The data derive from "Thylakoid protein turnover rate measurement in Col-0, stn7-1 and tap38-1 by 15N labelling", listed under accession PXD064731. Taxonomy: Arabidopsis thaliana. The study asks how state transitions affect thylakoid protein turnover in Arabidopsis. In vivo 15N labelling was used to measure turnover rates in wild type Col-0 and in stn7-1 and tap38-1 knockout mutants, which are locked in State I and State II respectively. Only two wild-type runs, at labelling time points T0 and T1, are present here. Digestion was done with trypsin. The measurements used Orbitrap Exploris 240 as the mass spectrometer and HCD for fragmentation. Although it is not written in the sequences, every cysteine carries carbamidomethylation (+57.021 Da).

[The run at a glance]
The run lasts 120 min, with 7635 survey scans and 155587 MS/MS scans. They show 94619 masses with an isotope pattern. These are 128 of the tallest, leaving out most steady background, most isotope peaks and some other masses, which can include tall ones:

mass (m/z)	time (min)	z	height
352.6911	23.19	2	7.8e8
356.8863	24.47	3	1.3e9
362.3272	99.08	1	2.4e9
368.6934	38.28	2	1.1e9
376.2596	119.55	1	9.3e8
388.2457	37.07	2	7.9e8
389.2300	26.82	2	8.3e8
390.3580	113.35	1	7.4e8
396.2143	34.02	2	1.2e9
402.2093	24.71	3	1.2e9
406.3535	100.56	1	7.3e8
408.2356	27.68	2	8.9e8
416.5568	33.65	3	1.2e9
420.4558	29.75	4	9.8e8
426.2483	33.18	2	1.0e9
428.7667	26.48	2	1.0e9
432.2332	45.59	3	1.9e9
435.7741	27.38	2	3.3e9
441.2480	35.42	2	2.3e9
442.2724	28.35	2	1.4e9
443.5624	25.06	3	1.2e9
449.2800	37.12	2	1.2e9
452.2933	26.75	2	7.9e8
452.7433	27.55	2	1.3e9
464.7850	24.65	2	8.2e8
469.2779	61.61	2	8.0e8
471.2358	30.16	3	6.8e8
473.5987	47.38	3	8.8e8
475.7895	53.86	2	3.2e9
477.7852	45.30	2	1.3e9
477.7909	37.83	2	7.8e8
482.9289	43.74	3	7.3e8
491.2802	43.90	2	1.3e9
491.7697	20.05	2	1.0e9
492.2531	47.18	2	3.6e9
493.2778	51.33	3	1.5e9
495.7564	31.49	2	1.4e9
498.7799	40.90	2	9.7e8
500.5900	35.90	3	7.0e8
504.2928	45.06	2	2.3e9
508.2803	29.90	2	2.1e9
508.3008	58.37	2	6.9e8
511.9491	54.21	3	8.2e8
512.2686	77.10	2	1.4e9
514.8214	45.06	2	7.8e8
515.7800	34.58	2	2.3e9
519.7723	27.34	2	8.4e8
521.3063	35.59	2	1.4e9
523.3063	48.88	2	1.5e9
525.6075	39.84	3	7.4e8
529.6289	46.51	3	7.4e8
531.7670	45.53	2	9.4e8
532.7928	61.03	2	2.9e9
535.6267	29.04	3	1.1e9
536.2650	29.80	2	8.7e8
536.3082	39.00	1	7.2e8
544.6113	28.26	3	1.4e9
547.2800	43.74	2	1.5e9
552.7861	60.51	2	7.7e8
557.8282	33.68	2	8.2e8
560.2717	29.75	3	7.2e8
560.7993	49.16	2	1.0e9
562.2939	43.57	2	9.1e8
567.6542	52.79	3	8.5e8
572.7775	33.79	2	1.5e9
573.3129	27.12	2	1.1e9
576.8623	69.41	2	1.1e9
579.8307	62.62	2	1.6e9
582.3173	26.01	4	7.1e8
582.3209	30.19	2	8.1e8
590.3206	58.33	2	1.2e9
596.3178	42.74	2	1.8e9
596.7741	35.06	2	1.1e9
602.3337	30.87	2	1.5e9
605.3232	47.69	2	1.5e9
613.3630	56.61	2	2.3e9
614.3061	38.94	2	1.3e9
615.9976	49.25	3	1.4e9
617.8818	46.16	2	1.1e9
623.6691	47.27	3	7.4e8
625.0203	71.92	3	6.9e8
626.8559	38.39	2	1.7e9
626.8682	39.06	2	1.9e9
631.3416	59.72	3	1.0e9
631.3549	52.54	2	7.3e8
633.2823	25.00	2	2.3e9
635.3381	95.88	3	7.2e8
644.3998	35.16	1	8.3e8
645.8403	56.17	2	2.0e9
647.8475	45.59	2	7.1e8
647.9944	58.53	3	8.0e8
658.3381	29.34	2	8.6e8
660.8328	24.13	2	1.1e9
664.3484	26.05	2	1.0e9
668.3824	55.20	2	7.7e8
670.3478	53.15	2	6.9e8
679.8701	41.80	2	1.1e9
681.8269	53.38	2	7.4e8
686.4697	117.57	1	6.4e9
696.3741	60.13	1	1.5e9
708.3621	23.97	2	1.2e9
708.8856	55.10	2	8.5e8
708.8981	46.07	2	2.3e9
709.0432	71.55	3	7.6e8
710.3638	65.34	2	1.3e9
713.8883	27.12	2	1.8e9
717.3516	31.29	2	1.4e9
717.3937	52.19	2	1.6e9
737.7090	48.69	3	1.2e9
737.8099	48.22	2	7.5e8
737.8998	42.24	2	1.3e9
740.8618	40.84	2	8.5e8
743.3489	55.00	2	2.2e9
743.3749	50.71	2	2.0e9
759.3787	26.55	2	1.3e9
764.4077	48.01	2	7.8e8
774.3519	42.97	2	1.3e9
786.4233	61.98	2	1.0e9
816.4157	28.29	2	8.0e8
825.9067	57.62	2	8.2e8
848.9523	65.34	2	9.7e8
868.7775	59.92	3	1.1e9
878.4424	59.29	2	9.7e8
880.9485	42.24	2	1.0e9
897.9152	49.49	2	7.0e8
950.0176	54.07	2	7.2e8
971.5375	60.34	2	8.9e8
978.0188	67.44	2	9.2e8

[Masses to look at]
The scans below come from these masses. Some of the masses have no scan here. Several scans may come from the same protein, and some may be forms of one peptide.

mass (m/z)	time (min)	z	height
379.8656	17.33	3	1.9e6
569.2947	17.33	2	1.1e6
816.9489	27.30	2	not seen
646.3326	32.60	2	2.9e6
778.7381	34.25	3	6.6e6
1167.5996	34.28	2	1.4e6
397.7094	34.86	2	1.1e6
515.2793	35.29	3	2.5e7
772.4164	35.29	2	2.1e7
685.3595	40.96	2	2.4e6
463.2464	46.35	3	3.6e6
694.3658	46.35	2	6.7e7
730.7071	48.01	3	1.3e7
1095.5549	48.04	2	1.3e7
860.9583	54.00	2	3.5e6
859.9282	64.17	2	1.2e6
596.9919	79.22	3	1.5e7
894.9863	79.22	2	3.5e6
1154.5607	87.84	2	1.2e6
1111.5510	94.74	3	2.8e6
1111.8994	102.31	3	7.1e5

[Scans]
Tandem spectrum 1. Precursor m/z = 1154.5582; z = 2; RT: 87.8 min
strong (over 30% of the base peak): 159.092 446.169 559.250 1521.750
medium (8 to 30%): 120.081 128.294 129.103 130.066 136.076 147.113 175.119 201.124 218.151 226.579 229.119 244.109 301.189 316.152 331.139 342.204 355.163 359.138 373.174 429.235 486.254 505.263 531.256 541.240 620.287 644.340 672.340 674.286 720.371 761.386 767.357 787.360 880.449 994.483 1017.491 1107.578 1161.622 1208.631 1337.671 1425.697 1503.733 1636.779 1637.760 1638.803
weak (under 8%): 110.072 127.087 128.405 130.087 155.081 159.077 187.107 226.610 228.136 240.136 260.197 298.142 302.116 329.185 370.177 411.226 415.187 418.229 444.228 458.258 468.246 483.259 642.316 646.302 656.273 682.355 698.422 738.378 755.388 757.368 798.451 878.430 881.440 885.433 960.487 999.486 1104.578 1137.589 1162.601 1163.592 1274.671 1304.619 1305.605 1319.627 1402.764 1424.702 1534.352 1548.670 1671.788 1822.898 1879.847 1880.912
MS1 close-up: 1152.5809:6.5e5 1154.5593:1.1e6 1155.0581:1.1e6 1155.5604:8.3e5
Match: IDISGWDPSETLNLFDSAEAK
Confidence in the match: high, 99%
From: Protein CLMP1 (CLMP1, O48802)
Annotated peaks: 120.081 = imm(F), 129.103 = y1-H2O+, 130.087 = y1-NH3+, 147.113 = y1+, 159.077 = internal-SA, 159.092 = imm(W), 201.124 = a2+, 218.151 = y2+, 228.136 = internal-LN, 229.119 = b2+, 244.109 = internal-GW, 298.142 = internal-DIS-H2O, 302.116 = internal-WD, 316.152 = internal-DIS, 329.185 = y3-H2O+, 331.139 = internal-SGW, 342.204 = b3+, 359.138 = internal-GWD, 373.174 = internal-DISG, 411.226 = b4-H2O+, 415.187 = internal-PSET, 418.229 = y4+, 429.235 = b4+, 444.228 = internal-ISGW, 446.169 = internal-SGWD, 468.246 = b5-H2O+, 486.254 = b5+, 505.263 = y5+, 620.287 = y6+, 642.316 = internal-PSETLN, 644.340 = a6+, 672.340 = b6+, 761.386 = y14++, 767.357 = y7+, 787.360 = b7+, 880.449 = y8+, 994.483 = y9+, 1107.578 = y10+, 1208.631 = y11+, 1319.627 = y12-H2O+, 1337.671 = y12+, 1424.702 = y13+, 1425.697 = y13+ isotope, 1503.733 = y14-H2O+, 1521.750 = y14+, 1636.779 = y15+, 1671.788 = b15-NH3+, 1879.847 = y17+

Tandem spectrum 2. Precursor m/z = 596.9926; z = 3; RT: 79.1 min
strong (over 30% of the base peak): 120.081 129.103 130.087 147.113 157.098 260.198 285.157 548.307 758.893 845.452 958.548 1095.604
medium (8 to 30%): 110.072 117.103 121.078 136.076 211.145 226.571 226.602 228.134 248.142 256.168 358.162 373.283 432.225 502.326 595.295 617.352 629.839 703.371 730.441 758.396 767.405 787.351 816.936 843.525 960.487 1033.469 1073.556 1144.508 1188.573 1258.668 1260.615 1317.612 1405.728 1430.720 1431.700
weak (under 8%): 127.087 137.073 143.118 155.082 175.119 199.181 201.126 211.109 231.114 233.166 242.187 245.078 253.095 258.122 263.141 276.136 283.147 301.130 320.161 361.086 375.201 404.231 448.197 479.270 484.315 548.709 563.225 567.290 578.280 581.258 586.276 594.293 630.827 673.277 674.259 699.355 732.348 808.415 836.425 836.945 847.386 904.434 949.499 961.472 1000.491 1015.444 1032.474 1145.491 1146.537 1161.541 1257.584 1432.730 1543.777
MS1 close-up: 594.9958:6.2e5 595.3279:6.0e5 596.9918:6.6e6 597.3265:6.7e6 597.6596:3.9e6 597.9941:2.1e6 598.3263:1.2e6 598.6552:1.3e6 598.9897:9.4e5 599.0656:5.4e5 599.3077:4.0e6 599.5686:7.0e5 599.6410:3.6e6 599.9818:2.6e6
Match: VGVQFYHDLIDELLK
Confidence in the match: high, 99%
From: Beta-D-glucopyranosyl abscisate beta-glucosidase (BGLU18, Q9SE50)
Annotated peaks: 110.072 = imm(H), 120.081 = imm(F), 129.103 = a2+, 130.087 = y1-NH3+, 136.076 = imm(Y), 147.113 = y1+, 157.098 = b2+, 228.134 = internal-VQ, 242.187 = y2-H2O+, 245.078 = internal-DE, 248.142 = internal-QF-CO, 253.095 = internal-HD, 256.168 = b3+, 260.198 = y2+, 276.136 = internal-QF, 285.157 = internal-GVQ, 301.130 = internal-YH, 358.162 = internal-IDE, 373.283 = y3+, 375.201 = internal-VQF, 432.225 = internal-GVQF, 448.197 = internal-FYH, 484.315 = y4-H2O+, 502.326 = y4+, 548.307 = y9++, 563.225 = internal-FYHD, 617.352 = y5+, 629.839 = y10++, 703.371 = y11++, 730.441 = y6+, 758.396 = y12-H2O++, 758.893 = y12-NH3++, 767.405 = y12++, 808.415 = y13-NH3++, 816.936 = y13++, 836.945 = y14-NH3++, 843.525 = y7+, 845.452 = y14++, 958.548 = y8+, 1095.604 = y9+, 1258.668 = y10+, 1405.728 = y11+

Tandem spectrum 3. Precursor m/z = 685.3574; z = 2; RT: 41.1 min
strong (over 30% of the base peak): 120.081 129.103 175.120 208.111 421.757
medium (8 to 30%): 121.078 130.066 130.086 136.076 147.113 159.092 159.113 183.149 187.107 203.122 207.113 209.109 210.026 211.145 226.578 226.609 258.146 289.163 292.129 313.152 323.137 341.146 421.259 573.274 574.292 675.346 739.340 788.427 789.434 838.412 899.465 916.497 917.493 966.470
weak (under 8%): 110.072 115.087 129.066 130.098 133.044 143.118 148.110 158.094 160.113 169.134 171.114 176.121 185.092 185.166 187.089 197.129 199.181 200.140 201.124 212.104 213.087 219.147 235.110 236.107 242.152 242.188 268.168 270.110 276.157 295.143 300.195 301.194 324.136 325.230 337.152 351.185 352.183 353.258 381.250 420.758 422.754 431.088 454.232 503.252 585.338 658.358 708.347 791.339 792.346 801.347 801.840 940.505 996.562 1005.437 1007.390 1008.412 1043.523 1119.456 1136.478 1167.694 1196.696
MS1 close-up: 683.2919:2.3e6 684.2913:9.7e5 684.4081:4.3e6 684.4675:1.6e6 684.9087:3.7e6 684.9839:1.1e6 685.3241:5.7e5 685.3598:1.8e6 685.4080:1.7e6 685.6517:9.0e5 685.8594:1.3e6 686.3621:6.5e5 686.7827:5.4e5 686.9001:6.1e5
Match: D[-18.0106]GSVLQLTAVDNR
Confidence in the match: medium, 70%
Close rivals: DGS[-18.0106]VLQLTAVDNR [very low, 15%]; none of these [very low, 15%]
The doubt is over which residue is modified.
From: ATP-dependent zinc metalloprotease FTSH 5, chloroplastic (FTSH5, Q9FH02)
Annotated peaks for the leading candidate: 158.094 = y1-NH3+, 175.120 = y1+, 176.121 = y1+ isotope, 289.163 = y2+, 313.152 = a4+, 323.137 = b4-H2O+, 341.146 = b4+, 454.232 = b5+, 503.252 = y4+, 574.292 = y5+, 675.346 = y6+, 788.427 = y7+, 899.465 = y8-NH3+, 916.497 = y8+

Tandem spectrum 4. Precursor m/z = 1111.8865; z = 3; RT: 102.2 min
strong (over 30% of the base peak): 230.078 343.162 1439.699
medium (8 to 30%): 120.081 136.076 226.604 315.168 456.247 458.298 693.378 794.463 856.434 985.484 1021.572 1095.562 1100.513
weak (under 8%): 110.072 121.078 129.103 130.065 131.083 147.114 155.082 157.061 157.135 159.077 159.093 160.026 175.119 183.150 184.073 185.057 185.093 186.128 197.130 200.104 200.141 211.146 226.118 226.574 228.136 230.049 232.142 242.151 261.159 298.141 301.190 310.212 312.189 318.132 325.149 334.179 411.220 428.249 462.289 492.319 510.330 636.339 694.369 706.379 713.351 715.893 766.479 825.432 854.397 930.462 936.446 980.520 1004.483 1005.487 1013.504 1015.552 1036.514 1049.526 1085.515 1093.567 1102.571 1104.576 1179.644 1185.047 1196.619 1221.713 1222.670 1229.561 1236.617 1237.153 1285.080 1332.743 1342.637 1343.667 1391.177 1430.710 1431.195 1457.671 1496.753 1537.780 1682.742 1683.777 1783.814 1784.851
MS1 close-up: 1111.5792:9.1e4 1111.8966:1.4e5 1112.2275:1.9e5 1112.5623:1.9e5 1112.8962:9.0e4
Match: NN[+0.9840]IIPLVTVFHWDTPQDLEDEYGGFLSGR
Confidence in the match: medium, 70%
Close rivals: N[+0.9840]NIIPLVTVFHWDTPQDLEDEYGGFLSGR [very low, 30%]
The doubt is over which residue is modified.
From: Beta-D-glucopyranosyl abscisate beta-glucosidase (BGLU18, Q9SE50)
Annotated peaks for the leading candidate: 110.072 = imm(H), 120.081 = imm(F), 136.076 = imm(Y), 159.093 = imm(W), 175.119 = y1+, 183.150 = internal-IP-CO, 211.146 = internal-IP, 226.118 = internal-PQ, 230.078 = b2+, 232.142 = y2+, 310.212 = internal-PLV, 315.168 = a3+, 325.149 = b3-H2O+, 343.162 = b3+, 456.247 = b4+, 510.330 = internal-PLVTV, 636.339 = y6+, 693.378 = y7+, 856.434 = y8+, 930.462 = b16-NH3++, 985.484 = y9+, 1100.513 = y10+, 1185.047 = y20++, 1229.561 = y11+, 1285.080 = y22++, 1342.637 = y12+, 1391.177 = y24++, 1430.710 = y25-H2O++, 1431.195 = y25-NH3++, 1439.699 = y25++, 1457.671 = y13+, 1682.742 = y15+, 1783.814 = y16+

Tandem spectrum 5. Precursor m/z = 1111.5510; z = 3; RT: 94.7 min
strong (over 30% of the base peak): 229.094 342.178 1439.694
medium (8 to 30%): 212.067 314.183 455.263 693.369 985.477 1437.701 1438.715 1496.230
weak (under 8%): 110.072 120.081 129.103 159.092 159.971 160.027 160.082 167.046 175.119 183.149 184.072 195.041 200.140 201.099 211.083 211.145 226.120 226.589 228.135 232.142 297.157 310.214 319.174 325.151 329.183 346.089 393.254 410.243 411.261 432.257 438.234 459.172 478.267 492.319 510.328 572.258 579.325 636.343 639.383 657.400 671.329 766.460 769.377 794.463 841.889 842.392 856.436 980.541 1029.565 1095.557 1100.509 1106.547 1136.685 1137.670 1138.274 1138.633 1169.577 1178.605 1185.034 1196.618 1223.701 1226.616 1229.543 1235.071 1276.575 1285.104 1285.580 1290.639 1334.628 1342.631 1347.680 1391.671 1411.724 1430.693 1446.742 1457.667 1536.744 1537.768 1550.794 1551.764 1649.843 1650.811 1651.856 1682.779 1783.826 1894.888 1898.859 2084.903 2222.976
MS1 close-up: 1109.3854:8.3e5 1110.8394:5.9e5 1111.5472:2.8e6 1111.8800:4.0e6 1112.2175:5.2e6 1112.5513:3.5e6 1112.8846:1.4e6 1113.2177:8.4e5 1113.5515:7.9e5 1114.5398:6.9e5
Match: NNIIPLVTVFHWDTPQDLEDEYGGFLSGR
Confidence in the match: high, 99%
From: Beta-D-glucopyranosyl abscisate beta-glucosidase (BGLU18, Q9SE50)
Annotated peaks: 110.072 = imm(H), 120.081 = imm(F), 159.092 = imm(W), 175.119 = y1+, 183.149 = internal-IP-CO, 200.140 = internal-NI-CO, 201.099 = a2+, 211.083 = b2-H2O+, 211.145 = internal-IP, 212.067 = b2-NH3+, 226.120 = internal-PQ, 228.135 = internal-NI, 229.094 = b2+, 232.142 = y2+, 310.214 = internal-PLV, 314.183 = a3+, 319.174 = y3+, 325.151 = b3-NH3+, 342.178 = b3+, 411.261 = internal-PLVT, 432.257 = y4+, 438.234 = b4-NH3+, 455.263 = b4+, 510.328 = internal-PLVTV, 579.325 = y5+, 636.343 = y6+, 657.400 = internal-PLVTVF, 693.369 = y7+, 841.889 = y15++, 842.392 = y15++ isotope, 856.436 = y8+, 985.477 = y9+, 1100.509 = y10+, 1185.034 = y20++, 1229.543 = y11+, 1276.575 = y22-NH3++, 1285.104 = y22++, 1334.628 = y23++, 1342.631 = y12+, 1430.693 = y25-H2O++, 1439.694 = y25++, 1457.667 = y13+, 1496.230 = y26++, 1682.779 = y15+, 1783.826 = y16+, 1898.859 = y17+, 2084.903 = y18+

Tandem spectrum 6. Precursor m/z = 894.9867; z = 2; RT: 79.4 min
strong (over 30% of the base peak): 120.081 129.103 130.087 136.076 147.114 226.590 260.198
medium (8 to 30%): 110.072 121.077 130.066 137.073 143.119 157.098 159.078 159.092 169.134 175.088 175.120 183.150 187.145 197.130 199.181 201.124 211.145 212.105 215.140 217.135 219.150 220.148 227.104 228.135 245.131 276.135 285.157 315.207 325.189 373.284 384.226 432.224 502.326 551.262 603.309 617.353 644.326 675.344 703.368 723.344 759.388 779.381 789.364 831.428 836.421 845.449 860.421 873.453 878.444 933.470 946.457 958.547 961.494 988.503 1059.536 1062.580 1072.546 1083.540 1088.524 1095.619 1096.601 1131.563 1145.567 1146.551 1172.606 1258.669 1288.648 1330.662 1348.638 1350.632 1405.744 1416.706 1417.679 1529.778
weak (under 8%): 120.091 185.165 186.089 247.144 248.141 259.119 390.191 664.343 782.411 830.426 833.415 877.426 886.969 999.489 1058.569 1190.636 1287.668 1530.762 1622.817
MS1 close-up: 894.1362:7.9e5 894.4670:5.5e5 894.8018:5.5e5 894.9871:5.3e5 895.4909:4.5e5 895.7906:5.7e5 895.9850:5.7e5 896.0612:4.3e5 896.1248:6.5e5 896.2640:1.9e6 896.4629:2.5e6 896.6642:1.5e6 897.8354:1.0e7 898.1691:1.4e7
Same neutral mass as scan 2, in a different charge state and at about the same time. The peaks in common include scan 2's y4+, y5+, y8+, y9+, y10+, y11+, y11++ and y14++.
Match: VGVQFYHDLIDELLK
Confidence in the match: high, 98%
From: Beta-D-glucopyranosyl abscisate beta-glucosidase (BGLU18, Q9SE50)
Annotated peaks: 110.072 = imm(H), 120.081 = imm(F), 129.103 = a2+, 130.087 = y1-NH3+, 136.076 = imm(Y), 147.114 = y1+, 157.098 = b2+, 228.135 = internal-VQ, 248.141 = internal-QF-CO, 260.198 = y2+, 276.135 = internal-QF, 285.157 = internal-GVQ, 373.284 = y3+, 384.226 = b4+, 432.224 = internal-GVQF, 502.326 = y4+, 617.353 = y5+, 644.326 = b11++, 703.368 = y11++, 831.428 = b7+, 845.449 = y14++, 946.457 = b8+, 958.547 = y8+, 1059.536 = b9+, 1095.619 = y9+, 1172.606 = b10+, 1258.669 = y10+, 1405.744 = y11+, 1416.706 = b12+, 1529.778 = b13+

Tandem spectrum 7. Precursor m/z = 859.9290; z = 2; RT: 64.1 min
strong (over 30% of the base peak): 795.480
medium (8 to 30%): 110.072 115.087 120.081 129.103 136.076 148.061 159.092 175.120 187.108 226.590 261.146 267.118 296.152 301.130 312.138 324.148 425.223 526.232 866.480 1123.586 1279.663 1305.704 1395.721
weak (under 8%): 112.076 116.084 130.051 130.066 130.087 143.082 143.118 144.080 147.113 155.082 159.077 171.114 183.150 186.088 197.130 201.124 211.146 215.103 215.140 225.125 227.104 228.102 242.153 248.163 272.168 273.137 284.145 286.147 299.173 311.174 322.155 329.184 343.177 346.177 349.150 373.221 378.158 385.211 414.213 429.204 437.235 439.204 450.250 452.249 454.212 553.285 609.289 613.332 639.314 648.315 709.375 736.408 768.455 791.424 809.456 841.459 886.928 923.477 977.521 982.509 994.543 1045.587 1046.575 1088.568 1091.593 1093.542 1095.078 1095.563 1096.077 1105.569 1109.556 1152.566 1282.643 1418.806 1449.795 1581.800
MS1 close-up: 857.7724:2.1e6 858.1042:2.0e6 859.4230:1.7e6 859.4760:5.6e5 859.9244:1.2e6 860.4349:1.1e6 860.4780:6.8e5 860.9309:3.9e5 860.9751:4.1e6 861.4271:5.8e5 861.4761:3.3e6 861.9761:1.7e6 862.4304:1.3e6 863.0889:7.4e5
Match: HWITFNEPWVFSR
Confidence in the match: fairly high, 90%
From: Beta-D-glucopyranosyl abscisate beta-glucosidase (BGLU18, Q9SE50) (or a close relative)
Annotated peaks: 110.072 = imm(H), 120.081 = imm(F), 159.092 = imm(W), 175.120 = y1+, 296.152 = a2+, 324.148 = b2+, 437.235 = b3+, 791.424 = y6+, 1282.643 = y10+, 1395.721 = y11+, 1581.800 = y12+
Looks chimeric with: NWITINQLYTVPTR (2+, m/z 859.97): 301.130 = b2+, 373.221 = y3+, 736.408 = y6+, 1091.593 = y9+, 1418.806 = y12+

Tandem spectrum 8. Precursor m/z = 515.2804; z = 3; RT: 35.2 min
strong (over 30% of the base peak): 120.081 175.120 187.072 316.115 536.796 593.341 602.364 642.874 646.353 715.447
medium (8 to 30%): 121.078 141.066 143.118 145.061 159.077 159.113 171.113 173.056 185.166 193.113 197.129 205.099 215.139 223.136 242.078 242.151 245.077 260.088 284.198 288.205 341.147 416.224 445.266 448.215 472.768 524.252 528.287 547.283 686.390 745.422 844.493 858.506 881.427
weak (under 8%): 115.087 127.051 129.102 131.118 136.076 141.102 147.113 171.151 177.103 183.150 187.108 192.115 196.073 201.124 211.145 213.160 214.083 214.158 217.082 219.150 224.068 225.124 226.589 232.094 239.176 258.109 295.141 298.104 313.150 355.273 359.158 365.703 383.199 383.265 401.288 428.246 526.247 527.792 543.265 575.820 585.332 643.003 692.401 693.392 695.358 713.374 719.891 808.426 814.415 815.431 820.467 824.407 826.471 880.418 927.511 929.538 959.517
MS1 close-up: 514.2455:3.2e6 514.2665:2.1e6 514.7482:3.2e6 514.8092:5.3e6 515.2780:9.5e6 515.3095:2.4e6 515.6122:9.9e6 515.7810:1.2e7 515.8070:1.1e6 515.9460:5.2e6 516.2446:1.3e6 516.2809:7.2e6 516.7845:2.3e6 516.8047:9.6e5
Match: DGSVLQLTAVDNRR
Confidence in the match: high, 99%
From: ATP-dependent zinc metalloprotease FTSH 5, chloroplastic (FTSH5, Q9FH02)
Annotated peaks: 145.061 = a2+, 173.056 = b2+, 175.120 = y1+, 223.136 = y3++, 232.094 = a3+, 242.078 = b3-H2O+, 260.088 = b3+, 341.147 = b4-H2O+, 359.158 = b4+, 365.703 = y6++, 416.224 = y7++, 445.266 = y3+, 472.768 = y8++, 527.792 = y9-H2O++, 528.287 = y9-NH3++, 536.796 = y9++, 543.265 = y4-NH3+, 593.341 = y10++, 642.874 = y11++, 686.390 = y12++, 713.374 = b7+, 927.511 = y8-NH3+
Looks chimeric with: VALVVVTGDR (2+, m/z 514.81): 171.113 = b2+, 284.198 = b3+, 383.265 = b4+, 448.215 = y4+, 547.283 = y5+, 646.353 = y6+, 745.422 = y7+, 858.506 = y8+, 929.538 = y9+

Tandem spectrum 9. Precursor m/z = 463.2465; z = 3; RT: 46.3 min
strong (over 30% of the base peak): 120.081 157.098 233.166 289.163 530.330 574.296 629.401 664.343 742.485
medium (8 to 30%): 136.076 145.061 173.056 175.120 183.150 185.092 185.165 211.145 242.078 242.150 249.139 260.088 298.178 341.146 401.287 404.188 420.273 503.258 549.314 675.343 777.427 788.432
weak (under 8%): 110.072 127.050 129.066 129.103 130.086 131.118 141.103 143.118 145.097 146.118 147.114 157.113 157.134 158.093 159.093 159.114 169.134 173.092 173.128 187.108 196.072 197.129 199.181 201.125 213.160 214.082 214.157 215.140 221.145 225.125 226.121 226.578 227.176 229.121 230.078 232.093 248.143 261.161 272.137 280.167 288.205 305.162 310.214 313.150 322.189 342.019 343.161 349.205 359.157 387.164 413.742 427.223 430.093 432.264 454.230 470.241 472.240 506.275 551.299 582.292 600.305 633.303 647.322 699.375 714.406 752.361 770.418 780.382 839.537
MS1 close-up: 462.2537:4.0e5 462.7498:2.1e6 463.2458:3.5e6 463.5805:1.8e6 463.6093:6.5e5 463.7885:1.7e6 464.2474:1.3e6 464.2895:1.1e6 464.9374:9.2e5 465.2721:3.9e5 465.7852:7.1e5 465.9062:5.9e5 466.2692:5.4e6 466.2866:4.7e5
Against scan 8, this peptide measures about 156.10 Da lighter. Recurring here: that scan's b2+, b3+, b4+ and y1+. Moved by the same mass: scan 8's y3+ to 289.163 (y2+ here).
Match: DGSVLQLTAVDNR
Confidence in the match: high, 99%
From: ATP-dependent zinc metalloprotease FTSH 5, chloroplastic (FTSH5, Q9FH02)
Annotated peaks: 145.061 = a2+, 158.093 = y1-NH3+, 173.056 = b2+, 175.120 = y1+, 232.093 = a3+, 242.078 = b3-H2O+, 260.088 = b3+, 272.137 = y2-NH3+, 289.163 = y2+, 341.146 = b4-H2O+, 359.157 = b4+, 387.164 = y3-NH3+, 404.188 = y3+, 454.230 = b5-H2O+, 472.240 = b5+, 503.258 = y4+, 574.296 = y5+, 582.292 = b6-H2O+, 600.305 = b6+, 675.343 = y6+, 770.418 = y7-H2O+, 788.432 = y7+

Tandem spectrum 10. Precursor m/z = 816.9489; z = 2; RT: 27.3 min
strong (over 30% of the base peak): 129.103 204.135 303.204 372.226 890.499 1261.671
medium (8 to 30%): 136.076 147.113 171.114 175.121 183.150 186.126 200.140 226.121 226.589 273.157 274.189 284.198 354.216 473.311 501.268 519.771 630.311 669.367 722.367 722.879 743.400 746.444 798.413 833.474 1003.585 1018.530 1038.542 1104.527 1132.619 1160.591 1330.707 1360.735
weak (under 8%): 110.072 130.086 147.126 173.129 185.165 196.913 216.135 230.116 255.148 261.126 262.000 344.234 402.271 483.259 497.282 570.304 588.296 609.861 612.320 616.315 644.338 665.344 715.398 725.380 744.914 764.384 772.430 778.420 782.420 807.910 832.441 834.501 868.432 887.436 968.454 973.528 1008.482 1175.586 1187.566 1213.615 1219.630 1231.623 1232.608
Match: GSKVEELGSSSVAVVGK
Confidence in the match: high, 99%
From: Protein CLMP1 (CLMP1, O48802)
Annotated peaks: 129.103 = y1-H2O+, 130.086 = y1-NH3+, 147.113 = y1+, 171.114 = internal-LG, 186.126 = y2-H2O+, 204.135 = y2+, 216.135 = internal-SK, 255.148 = b3-H2O+, 273.157 = b3+, 303.204 = y3+, 344.234 = a4+, 354.216 = b4-H2O+, 372.226 = b4+, 402.271 = y4+, 473.311 = y5+, 483.259 = b5-H2O+, 501.268 = b5+, 616.315 = b13++, 630.311 = b6+, 715.398 = a7+, 725.380 = b7-H2O+, 743.400 = b7+, 744.914 = y15++, 746.444 = y8+, 833.474 = y9+, 890.499 = y10+, 1003.585 = y11+, 1132.619 = y12+, 1160.591 = b12+, 1213.615 = b13-H2O+, 1231.623 = b13+, 1261.671 = y13+, 1330.707 = b14+, 1360.735 = y14+

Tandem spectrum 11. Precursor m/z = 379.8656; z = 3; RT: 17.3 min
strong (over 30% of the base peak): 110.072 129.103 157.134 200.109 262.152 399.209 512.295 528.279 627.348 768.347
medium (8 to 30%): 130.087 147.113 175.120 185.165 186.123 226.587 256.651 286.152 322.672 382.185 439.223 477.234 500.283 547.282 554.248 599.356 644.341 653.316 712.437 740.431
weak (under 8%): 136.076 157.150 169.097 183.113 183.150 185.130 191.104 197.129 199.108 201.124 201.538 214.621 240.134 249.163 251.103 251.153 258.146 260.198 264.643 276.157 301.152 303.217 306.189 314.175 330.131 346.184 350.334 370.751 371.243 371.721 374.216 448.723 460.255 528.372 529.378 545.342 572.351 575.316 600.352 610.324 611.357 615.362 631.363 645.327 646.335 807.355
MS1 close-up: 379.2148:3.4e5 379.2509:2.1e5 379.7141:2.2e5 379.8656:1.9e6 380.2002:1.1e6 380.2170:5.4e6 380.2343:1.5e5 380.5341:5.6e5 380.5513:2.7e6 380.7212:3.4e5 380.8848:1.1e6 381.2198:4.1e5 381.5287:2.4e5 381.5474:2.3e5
Match: AIGKDVDYEK
Confidence in the match: high, 99%
From: ATP-dependent zinc metalloprotease FTSH 5, chloroplastic (FTSH5, Q9FH02)
Annotated peaks: 129.103 = y1-H2O+, 130.087 = y1-NH3+, 136.076 = imm(Y), 147.113 = y1+, 157.134 = a2+, 185.130 = b2+, 258.146 = y2-H2O+, 276.157 = y2+, 301.152 = internal-GKD, 330.131 = internal-DVD, 439.223 = y3+, 448.723 = y7++, 477.234 = y8++, 554.248 = y4+, 653.316 = y5+, 768.347 = y6+

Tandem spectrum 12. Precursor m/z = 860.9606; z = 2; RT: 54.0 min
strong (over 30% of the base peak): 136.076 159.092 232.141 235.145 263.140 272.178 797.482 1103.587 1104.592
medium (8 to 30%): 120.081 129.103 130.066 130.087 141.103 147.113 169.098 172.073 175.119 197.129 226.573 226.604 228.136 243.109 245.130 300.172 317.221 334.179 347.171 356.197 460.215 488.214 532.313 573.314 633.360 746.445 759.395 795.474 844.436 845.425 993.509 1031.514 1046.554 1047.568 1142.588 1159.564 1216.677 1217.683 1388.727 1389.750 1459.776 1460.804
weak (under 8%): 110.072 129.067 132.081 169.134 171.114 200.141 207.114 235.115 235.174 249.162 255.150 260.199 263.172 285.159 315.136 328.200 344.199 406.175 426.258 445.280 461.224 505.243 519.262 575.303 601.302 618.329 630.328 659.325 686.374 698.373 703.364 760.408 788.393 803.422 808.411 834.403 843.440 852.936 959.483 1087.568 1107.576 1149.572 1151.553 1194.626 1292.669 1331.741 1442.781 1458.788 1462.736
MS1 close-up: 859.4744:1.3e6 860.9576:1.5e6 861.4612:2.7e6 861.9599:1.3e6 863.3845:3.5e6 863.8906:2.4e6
Match: VYAGNLGWNLTSQGLK
Confidence in the match: high, 99%
From: RNA-binding protein CP33, chloroplastic (CP33, Q39061)
Annotated peaks: 129.103 = y1-H2O+, 130.087 = y1-NH3+, 136.076 = imm(Y), 147.113 = y1+, 159.092 = imm(W), 235.145 = a2+, 243.109 = internal-AGN, 245.130 = b2-H2O+, 260.199 = y2+, 263.140 = b2+, 285.159 = internal-GNL, 317.221 = y3+, 334.179 = b3+, 356.197 = internal-AGNL, 406.175 = internal-YAGN, 445.280 = y4+, 488.214 = b5-NH3+, 505.243 = b5+, 532.313 = y5+, 601.302 = b6-NH3+, 618.329 = b6+, 633.360 = y6+, 746.445 = y7+, 1103.587 = y10+, 1216.677 = y11+, 1458.788 = y14+

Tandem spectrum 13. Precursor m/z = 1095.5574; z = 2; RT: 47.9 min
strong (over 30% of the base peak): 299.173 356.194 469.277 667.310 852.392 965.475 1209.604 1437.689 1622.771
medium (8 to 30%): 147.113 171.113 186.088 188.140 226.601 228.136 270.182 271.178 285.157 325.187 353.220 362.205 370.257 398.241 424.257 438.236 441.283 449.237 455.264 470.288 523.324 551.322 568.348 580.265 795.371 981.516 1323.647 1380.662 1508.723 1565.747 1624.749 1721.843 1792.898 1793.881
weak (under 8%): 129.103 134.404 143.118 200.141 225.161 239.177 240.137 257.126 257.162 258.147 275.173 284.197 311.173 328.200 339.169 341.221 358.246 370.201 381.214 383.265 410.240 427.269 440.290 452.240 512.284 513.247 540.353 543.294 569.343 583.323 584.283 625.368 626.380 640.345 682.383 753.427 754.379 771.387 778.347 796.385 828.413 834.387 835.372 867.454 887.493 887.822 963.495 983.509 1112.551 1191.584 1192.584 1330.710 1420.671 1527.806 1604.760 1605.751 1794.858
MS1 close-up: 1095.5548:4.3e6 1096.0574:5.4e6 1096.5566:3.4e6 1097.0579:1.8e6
Match: IGQVAVGGAGGNPFLGQSMSSQK
Confidence in the match: high, 99%
From: ATP-dependent zinc metalloprotease FTSH 5, chloroplastic (FTSH5, Q9FH02)
Annotated peaks: 129.103 = y1-H2O+, 143.118 = a2+, 147.113 = y1+, 171.113 = b2+, 186.088 = internal-GQ, 200.141 = internal-QV-CO, 228.136 = internal-QV, 257.162 = y2-H2O+, 258.147 = y2-NH3+, 270.182 = internal-VAV, 271.178 = a3+, 275.173 = y2+, 285.157 = internal-GQV, 299.173 = b3+, 356.194 = internal-GQVA, 362.205 = y3+, 381.214 = b4-NH3+, 398.241 = b4+, 441.283 = a5+, 449.237 = y4+, 469.277 = b5+, 540.353 = a6+, 543.294 = internal-PFLGQ, 551.322 = b6-NH3+, 568.348 = b6+, 625.368 = b7+, 667.310 = y6+, 753.427 = b9+, 778.347 = y7-NH3+, 795.371 = y7+, 834.387 = y8-H2O+, 835.372 = y8-NH3+, 852.392 = y8+, 963.495 = b12-H2O+, 965.475 = y9+, 981.516 = b12+, 1112.551 = y10+, 1191.584 = y11-H2O+, 1192.584 = y11-NH3+, 1209.604 = y11+, 1323.647 = y12+, 1380.662 = y13+, 1420.671 = y14-NH3+, 1437.689 = y14+, 1508.723 = y15+, 1565.747 = y16+, 1604.760 = y17-H2O+, 1605.751 = y17-NH3+, 1622.771 = y17+, 1721.843 = y18+

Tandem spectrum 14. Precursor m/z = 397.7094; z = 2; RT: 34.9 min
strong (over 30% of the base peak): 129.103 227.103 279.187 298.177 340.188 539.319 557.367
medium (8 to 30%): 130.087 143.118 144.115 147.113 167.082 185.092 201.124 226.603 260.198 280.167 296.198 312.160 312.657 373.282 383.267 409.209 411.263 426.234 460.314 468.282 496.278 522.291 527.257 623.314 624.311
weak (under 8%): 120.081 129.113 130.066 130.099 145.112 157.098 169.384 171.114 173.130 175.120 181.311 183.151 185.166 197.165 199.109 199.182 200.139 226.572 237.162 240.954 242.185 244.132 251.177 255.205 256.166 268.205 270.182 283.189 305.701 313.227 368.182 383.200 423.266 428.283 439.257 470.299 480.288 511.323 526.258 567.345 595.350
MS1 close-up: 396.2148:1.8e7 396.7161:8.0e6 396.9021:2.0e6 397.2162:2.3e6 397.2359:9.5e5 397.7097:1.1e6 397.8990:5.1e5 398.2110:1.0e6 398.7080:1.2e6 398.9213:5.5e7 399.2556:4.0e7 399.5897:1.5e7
Match: no confident match

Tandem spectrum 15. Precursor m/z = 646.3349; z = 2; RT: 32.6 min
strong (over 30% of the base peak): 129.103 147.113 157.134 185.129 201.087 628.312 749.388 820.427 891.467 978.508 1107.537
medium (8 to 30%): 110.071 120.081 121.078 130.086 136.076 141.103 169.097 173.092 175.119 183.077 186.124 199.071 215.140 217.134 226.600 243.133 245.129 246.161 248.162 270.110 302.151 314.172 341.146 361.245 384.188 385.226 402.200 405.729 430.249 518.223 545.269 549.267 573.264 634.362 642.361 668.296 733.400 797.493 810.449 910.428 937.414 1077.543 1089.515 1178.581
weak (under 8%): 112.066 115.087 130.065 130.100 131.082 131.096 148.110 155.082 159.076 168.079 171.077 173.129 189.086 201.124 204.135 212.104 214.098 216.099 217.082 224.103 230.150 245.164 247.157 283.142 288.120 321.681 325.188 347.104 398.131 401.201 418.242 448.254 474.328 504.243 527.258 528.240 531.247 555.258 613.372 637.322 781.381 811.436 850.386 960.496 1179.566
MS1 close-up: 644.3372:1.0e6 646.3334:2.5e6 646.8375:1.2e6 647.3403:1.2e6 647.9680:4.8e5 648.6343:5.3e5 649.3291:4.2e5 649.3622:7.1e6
Match: LAESAADCILTK
Confidence in the match: high, 99%
From: Protein CLMP1 (CLMP1, O48802)
Annotated peaks: 129.103 = y1-H2O+, 130.086 = y1-NH3+, 131.082 = internal-SA-CO, 147.113 = y1+, 157.134 = a2+, 159.076 = internal-SA, 173.092 = internal-AE-CO, 183.077 = internal-AE-H2O, 185.129 = b2+, 189.086 = internal-ES-CO, 199.071 = internal-ES-H2O, 201.087 = internal-AE, 215.140 = internal-LT, 217.082 = internal-ES, 230.150 = y2-H2O+, 248.162 = y2+, 270.110 = internal-AES-H2O, 288.120 = internal-AES, 314.172 = b3+, 347.104 = internal-ADC, 361.245 = y3+, 401.201 = b4+, 402.200 = y7-NH3++, 474.328 = y4+, 545.269 = y10-H2O++, 634.362 = y5+, 637.322 = parent-H2O++, 749.388 = y6+, 820.427 = y7+, 891.467 = y8+, 960.496 = y9-H2O+, 1107.537 = y10+, 1178.581 = y11+

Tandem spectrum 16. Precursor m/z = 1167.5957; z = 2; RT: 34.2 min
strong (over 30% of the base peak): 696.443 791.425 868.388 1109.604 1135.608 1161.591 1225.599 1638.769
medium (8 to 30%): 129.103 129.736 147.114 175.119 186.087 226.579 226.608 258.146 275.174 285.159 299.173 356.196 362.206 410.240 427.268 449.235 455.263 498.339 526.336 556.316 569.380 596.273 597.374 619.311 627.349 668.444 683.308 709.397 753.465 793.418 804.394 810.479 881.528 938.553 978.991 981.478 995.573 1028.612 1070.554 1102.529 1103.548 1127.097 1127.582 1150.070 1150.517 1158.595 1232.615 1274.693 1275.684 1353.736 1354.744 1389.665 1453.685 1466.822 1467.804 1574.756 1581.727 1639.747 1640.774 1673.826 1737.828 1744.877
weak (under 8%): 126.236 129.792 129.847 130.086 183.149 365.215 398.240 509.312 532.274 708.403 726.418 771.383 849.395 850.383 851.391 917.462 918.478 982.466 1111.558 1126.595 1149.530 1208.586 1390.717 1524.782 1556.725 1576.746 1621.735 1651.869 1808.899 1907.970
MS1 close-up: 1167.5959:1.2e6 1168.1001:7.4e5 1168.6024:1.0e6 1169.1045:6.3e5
Relative to scan 13, the neutral mass is about 144.08 Da heavier. The peaks in common include that scan's y1+, y2+, y3+ and y4+.
Match: KIGQVAVGGAGGNPFLGQSM[+15.9949]SSQK
Confidence in the match: high, 99%
From: ATP-dependent zinc metalloprotease FTSH 5, chloroplastic (FTSH5, Q9FH02)
Annotated peaks: 129.103 = y1-H2O+, 130.086 = y1-NH3+, 147.114 = y1+, 186.087 = internal-GQ, 258.146 = y2-NH3+, 275.174 = y2+, 285.159 = internal-GQV, 299.173 = internal-IGQ, 356.196 = internal-GQVA, 362.206 = y3+, 398.240 = internal-IGQV, 410.240 = b4-NH3+, 427.268 = b4+, 449.235 = y4+, 509.312 = b5-NH3+, 526.336 = b5+, 532.274 = y5-CH4SO+, 569.380 = a6+, 596.273 = y5+, 597.374 = b6+, 619.311 = y6-CH4SO+, 683.308 = y6+, 696.443 = b7+, 753.465 = b8+, 804.394 = y8-CH4SO+, 810.479 = b9+, 850.383 = y8-H2O+, 868.388 = y8+, 881.528 = b10+, 938.553 = b11+, 981.478 = y9+, 995.573 = b12+, 1103.548 = y23++, 1109.604 = b13+, 1135.608 = parent-CH4SO++, 1158.595 = parent-H2O++, 1161.591 = y11-CH4SO+, 1208.586 = y11-NH3+, 1225.599 = y11+, 1353.736 = b15+, 1354.744 = b15+ isotope, 1453.685 = y14+, 1466.822 = b16+, 1574.756 = y17-CH4SO+, 1581.727 = y16+, 1621.735 = y17-NH3+, 1638.769 = y17+, 1673.826 = y18-CH4SO+, 1737.828 = y18+, 1744.877 = y19-CH4SO+, 1808.899 = y19+, 1907.970 = y20+

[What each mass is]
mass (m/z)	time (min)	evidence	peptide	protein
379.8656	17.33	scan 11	AIGKDVDYEK	FTSH5
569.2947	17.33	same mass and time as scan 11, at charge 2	AIGKDVDYEK	FTSH5
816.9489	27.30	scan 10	GSKVEELGSSSVAVVGK	CLMP1
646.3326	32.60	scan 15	LAESAADCILTK	CLMP1
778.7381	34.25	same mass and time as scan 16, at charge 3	KIGQVAVGGAGGNPFLGQSM[+15.9949]SSQK	FTSH5
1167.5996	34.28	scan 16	KIGQVAVGGAGGNPFLGQSM[+15.9949]SSQK	FTSH5
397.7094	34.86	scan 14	unknown	-
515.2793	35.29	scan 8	DGSVLQLTAVDNRR	FTSH5
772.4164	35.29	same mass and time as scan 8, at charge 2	DGSVLQLTAVDNRR	FTSH5
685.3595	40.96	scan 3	D[-18.0106]GSVLQLTAVDNR (site uncertain)	FTSH5
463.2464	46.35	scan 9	DGSVLQLTAVDNR	FTSH5
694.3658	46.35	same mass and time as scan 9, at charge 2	DGSVLQLTAVDNR	FTSH5
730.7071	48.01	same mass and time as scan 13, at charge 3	IGQVAVGGAGGNPFLGQSMSSQK	FTSH5
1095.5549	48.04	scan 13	IGQVAVGGAGGNPFLGQSMSSQK	FTSH5
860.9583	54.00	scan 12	VYAGNLGWNLTSQGLK	CP33
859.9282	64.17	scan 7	HWITFNEPWVFSR	BGLU18 (or a close relative)
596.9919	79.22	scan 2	VGVQFYHDLIDELLK	BGLU18
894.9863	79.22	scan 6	VGVQFYHDLIDELLK	BGLU18
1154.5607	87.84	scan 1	IDISGWDPSETLNLFDSAEAK	CLMP1
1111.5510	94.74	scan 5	NNIIPLVTVFHWDTPQDLEDEYGGFLSGR	BGLU18
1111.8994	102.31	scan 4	NN[+0.9840]IIPLVTVFHWDTPQDLEDEYGGFLSGR (site uncertain)	BGLU18

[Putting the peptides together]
- Scans 1, 10 and 15: 3 peptides of Protein CLMP1 (CLMP1, O48802). These scans cover residues 266-282, 351-362 and 597-617 of its 751 residues.
- Scans 2, 4, 5, 6 and 7: 3 peptides of Beta-D-glucopyranosyl abscisate beta-glucosidase (BGLU18, Q9SE50). These scans cover residues 136-179 and 201-213 of its 528 residues. 1 of the peptides could also come from a close relative.
- Scans 3, 8, 9, 11, 13 and 16: 5 peptides of ATP-dependent zinc metalloprotease FTSH 5, chloroplastic (FTSH5, Q9FH02). These scans cover residues 146-159, 437-446 and 613-636 of its 704 residues.